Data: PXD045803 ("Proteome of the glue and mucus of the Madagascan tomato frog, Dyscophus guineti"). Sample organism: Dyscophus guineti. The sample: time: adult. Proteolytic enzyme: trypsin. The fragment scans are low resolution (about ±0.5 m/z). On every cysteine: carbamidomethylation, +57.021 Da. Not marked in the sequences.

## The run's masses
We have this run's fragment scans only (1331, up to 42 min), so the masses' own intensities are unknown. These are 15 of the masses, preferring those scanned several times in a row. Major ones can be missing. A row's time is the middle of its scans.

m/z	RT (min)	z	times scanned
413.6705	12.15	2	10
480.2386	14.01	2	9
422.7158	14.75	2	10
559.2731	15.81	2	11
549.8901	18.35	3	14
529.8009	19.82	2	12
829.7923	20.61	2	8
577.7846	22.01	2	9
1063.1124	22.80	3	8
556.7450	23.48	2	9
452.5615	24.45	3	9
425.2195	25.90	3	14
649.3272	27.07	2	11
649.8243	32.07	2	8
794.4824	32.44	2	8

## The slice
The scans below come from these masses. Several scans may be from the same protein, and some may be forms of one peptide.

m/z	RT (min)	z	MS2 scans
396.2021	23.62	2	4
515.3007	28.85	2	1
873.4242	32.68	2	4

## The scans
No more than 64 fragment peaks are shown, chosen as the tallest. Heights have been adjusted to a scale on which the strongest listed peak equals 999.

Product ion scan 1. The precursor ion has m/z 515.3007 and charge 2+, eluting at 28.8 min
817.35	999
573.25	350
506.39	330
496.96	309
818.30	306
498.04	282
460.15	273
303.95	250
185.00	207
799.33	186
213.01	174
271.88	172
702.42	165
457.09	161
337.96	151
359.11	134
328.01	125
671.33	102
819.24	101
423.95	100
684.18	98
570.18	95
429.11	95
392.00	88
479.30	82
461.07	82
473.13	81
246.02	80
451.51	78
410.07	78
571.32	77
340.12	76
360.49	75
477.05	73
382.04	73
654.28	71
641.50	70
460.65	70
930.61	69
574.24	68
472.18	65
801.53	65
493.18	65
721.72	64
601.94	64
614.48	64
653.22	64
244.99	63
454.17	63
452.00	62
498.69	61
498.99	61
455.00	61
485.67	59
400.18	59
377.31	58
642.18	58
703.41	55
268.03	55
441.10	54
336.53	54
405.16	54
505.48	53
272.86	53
Interpreted peaks:
| m/z | ion |
|---|---|
| 246.02 | y2 |
| 359.11 | y3 |
| 460.15 | y4 |
| 573.25 | y5 |
| 702.42 | y6 |
| 817.35 | y7 |
| 213.01 | b2 |
| 328.01 | b3 |
| 457.09 | b4 |
| 570.18 | b5 |
| 671.33 | b6 |
| 799.33 | y7-H2O |
| 653.22 | b6-H2O |
| 185.00 | a2 |
| 429.11 | a4 |
| 506.39 | p-H2O 2+ |
| 574.24 | y5 isotope |
| 703.41 | y6 isotope |
| 818.30 | y7 isotope |
Leading candidate: VLDELTLAR
Certainty: 95%
Lower-ranked matches: none
Protein: Keratin, type I cytoskeletal 14 (KRT14, P02533, Homo sapiens) (or a close relative), a common contaminant

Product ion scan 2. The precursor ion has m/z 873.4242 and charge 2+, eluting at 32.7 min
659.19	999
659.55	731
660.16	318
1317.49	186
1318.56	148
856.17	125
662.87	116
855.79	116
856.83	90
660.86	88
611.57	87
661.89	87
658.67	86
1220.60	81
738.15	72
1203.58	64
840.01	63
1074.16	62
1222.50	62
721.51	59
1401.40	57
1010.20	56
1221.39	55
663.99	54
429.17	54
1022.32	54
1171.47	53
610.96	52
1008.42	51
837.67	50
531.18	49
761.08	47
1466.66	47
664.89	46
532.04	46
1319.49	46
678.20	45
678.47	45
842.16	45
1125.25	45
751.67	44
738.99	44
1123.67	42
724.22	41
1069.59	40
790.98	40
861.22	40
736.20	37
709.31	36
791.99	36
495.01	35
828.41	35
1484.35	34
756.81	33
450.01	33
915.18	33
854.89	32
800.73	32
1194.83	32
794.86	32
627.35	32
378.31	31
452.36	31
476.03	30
Interpreted peaks: none made
Leading candidate: unidentified

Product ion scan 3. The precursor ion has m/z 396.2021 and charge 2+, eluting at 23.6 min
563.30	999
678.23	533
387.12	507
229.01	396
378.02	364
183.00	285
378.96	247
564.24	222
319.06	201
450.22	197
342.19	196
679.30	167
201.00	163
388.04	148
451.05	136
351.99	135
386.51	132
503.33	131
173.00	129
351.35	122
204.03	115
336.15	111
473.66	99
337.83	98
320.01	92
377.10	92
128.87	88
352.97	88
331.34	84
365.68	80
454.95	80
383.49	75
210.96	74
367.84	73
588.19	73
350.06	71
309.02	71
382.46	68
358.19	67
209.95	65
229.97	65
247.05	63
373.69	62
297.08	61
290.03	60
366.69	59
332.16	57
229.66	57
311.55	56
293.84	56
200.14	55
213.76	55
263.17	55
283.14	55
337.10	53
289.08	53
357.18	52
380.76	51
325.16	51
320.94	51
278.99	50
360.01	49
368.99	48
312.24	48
Interpreted peaks:
| m/z | ion |
|---|---|
| 204.03 | y2 |
| 319.06 | y3 |
| 450.22 | y4 |
| 563.30 | y5 |
| 678.23 | y6 |
| 229.01 | b2 |
| 342.19 | b3 |
| 588.19 | b5 |
| 210.96 | b2-H2O |
| 201.00 | a2 |
| 387.12 | p-H2O 2+ |
| 564.24 | y5 isotope |
| 679.30 | y6 isotope |
Leading candidate: IDLMN(+0.98)GK
Certainty: 98%
Lower-ranked matches: none
Protein: Galectin (A0AAU7BBE0, Dyscophus guineti)

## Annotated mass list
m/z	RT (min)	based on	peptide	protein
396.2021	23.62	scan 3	IDLMN(+0.98)GK	Galectin (A0AAU7BBE0)
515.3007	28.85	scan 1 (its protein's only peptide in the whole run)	VLDELTLAR	KRT14 of Homo sapiens (or a close relative), a contaminant (rests on one peptide)
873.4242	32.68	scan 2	unassigned	-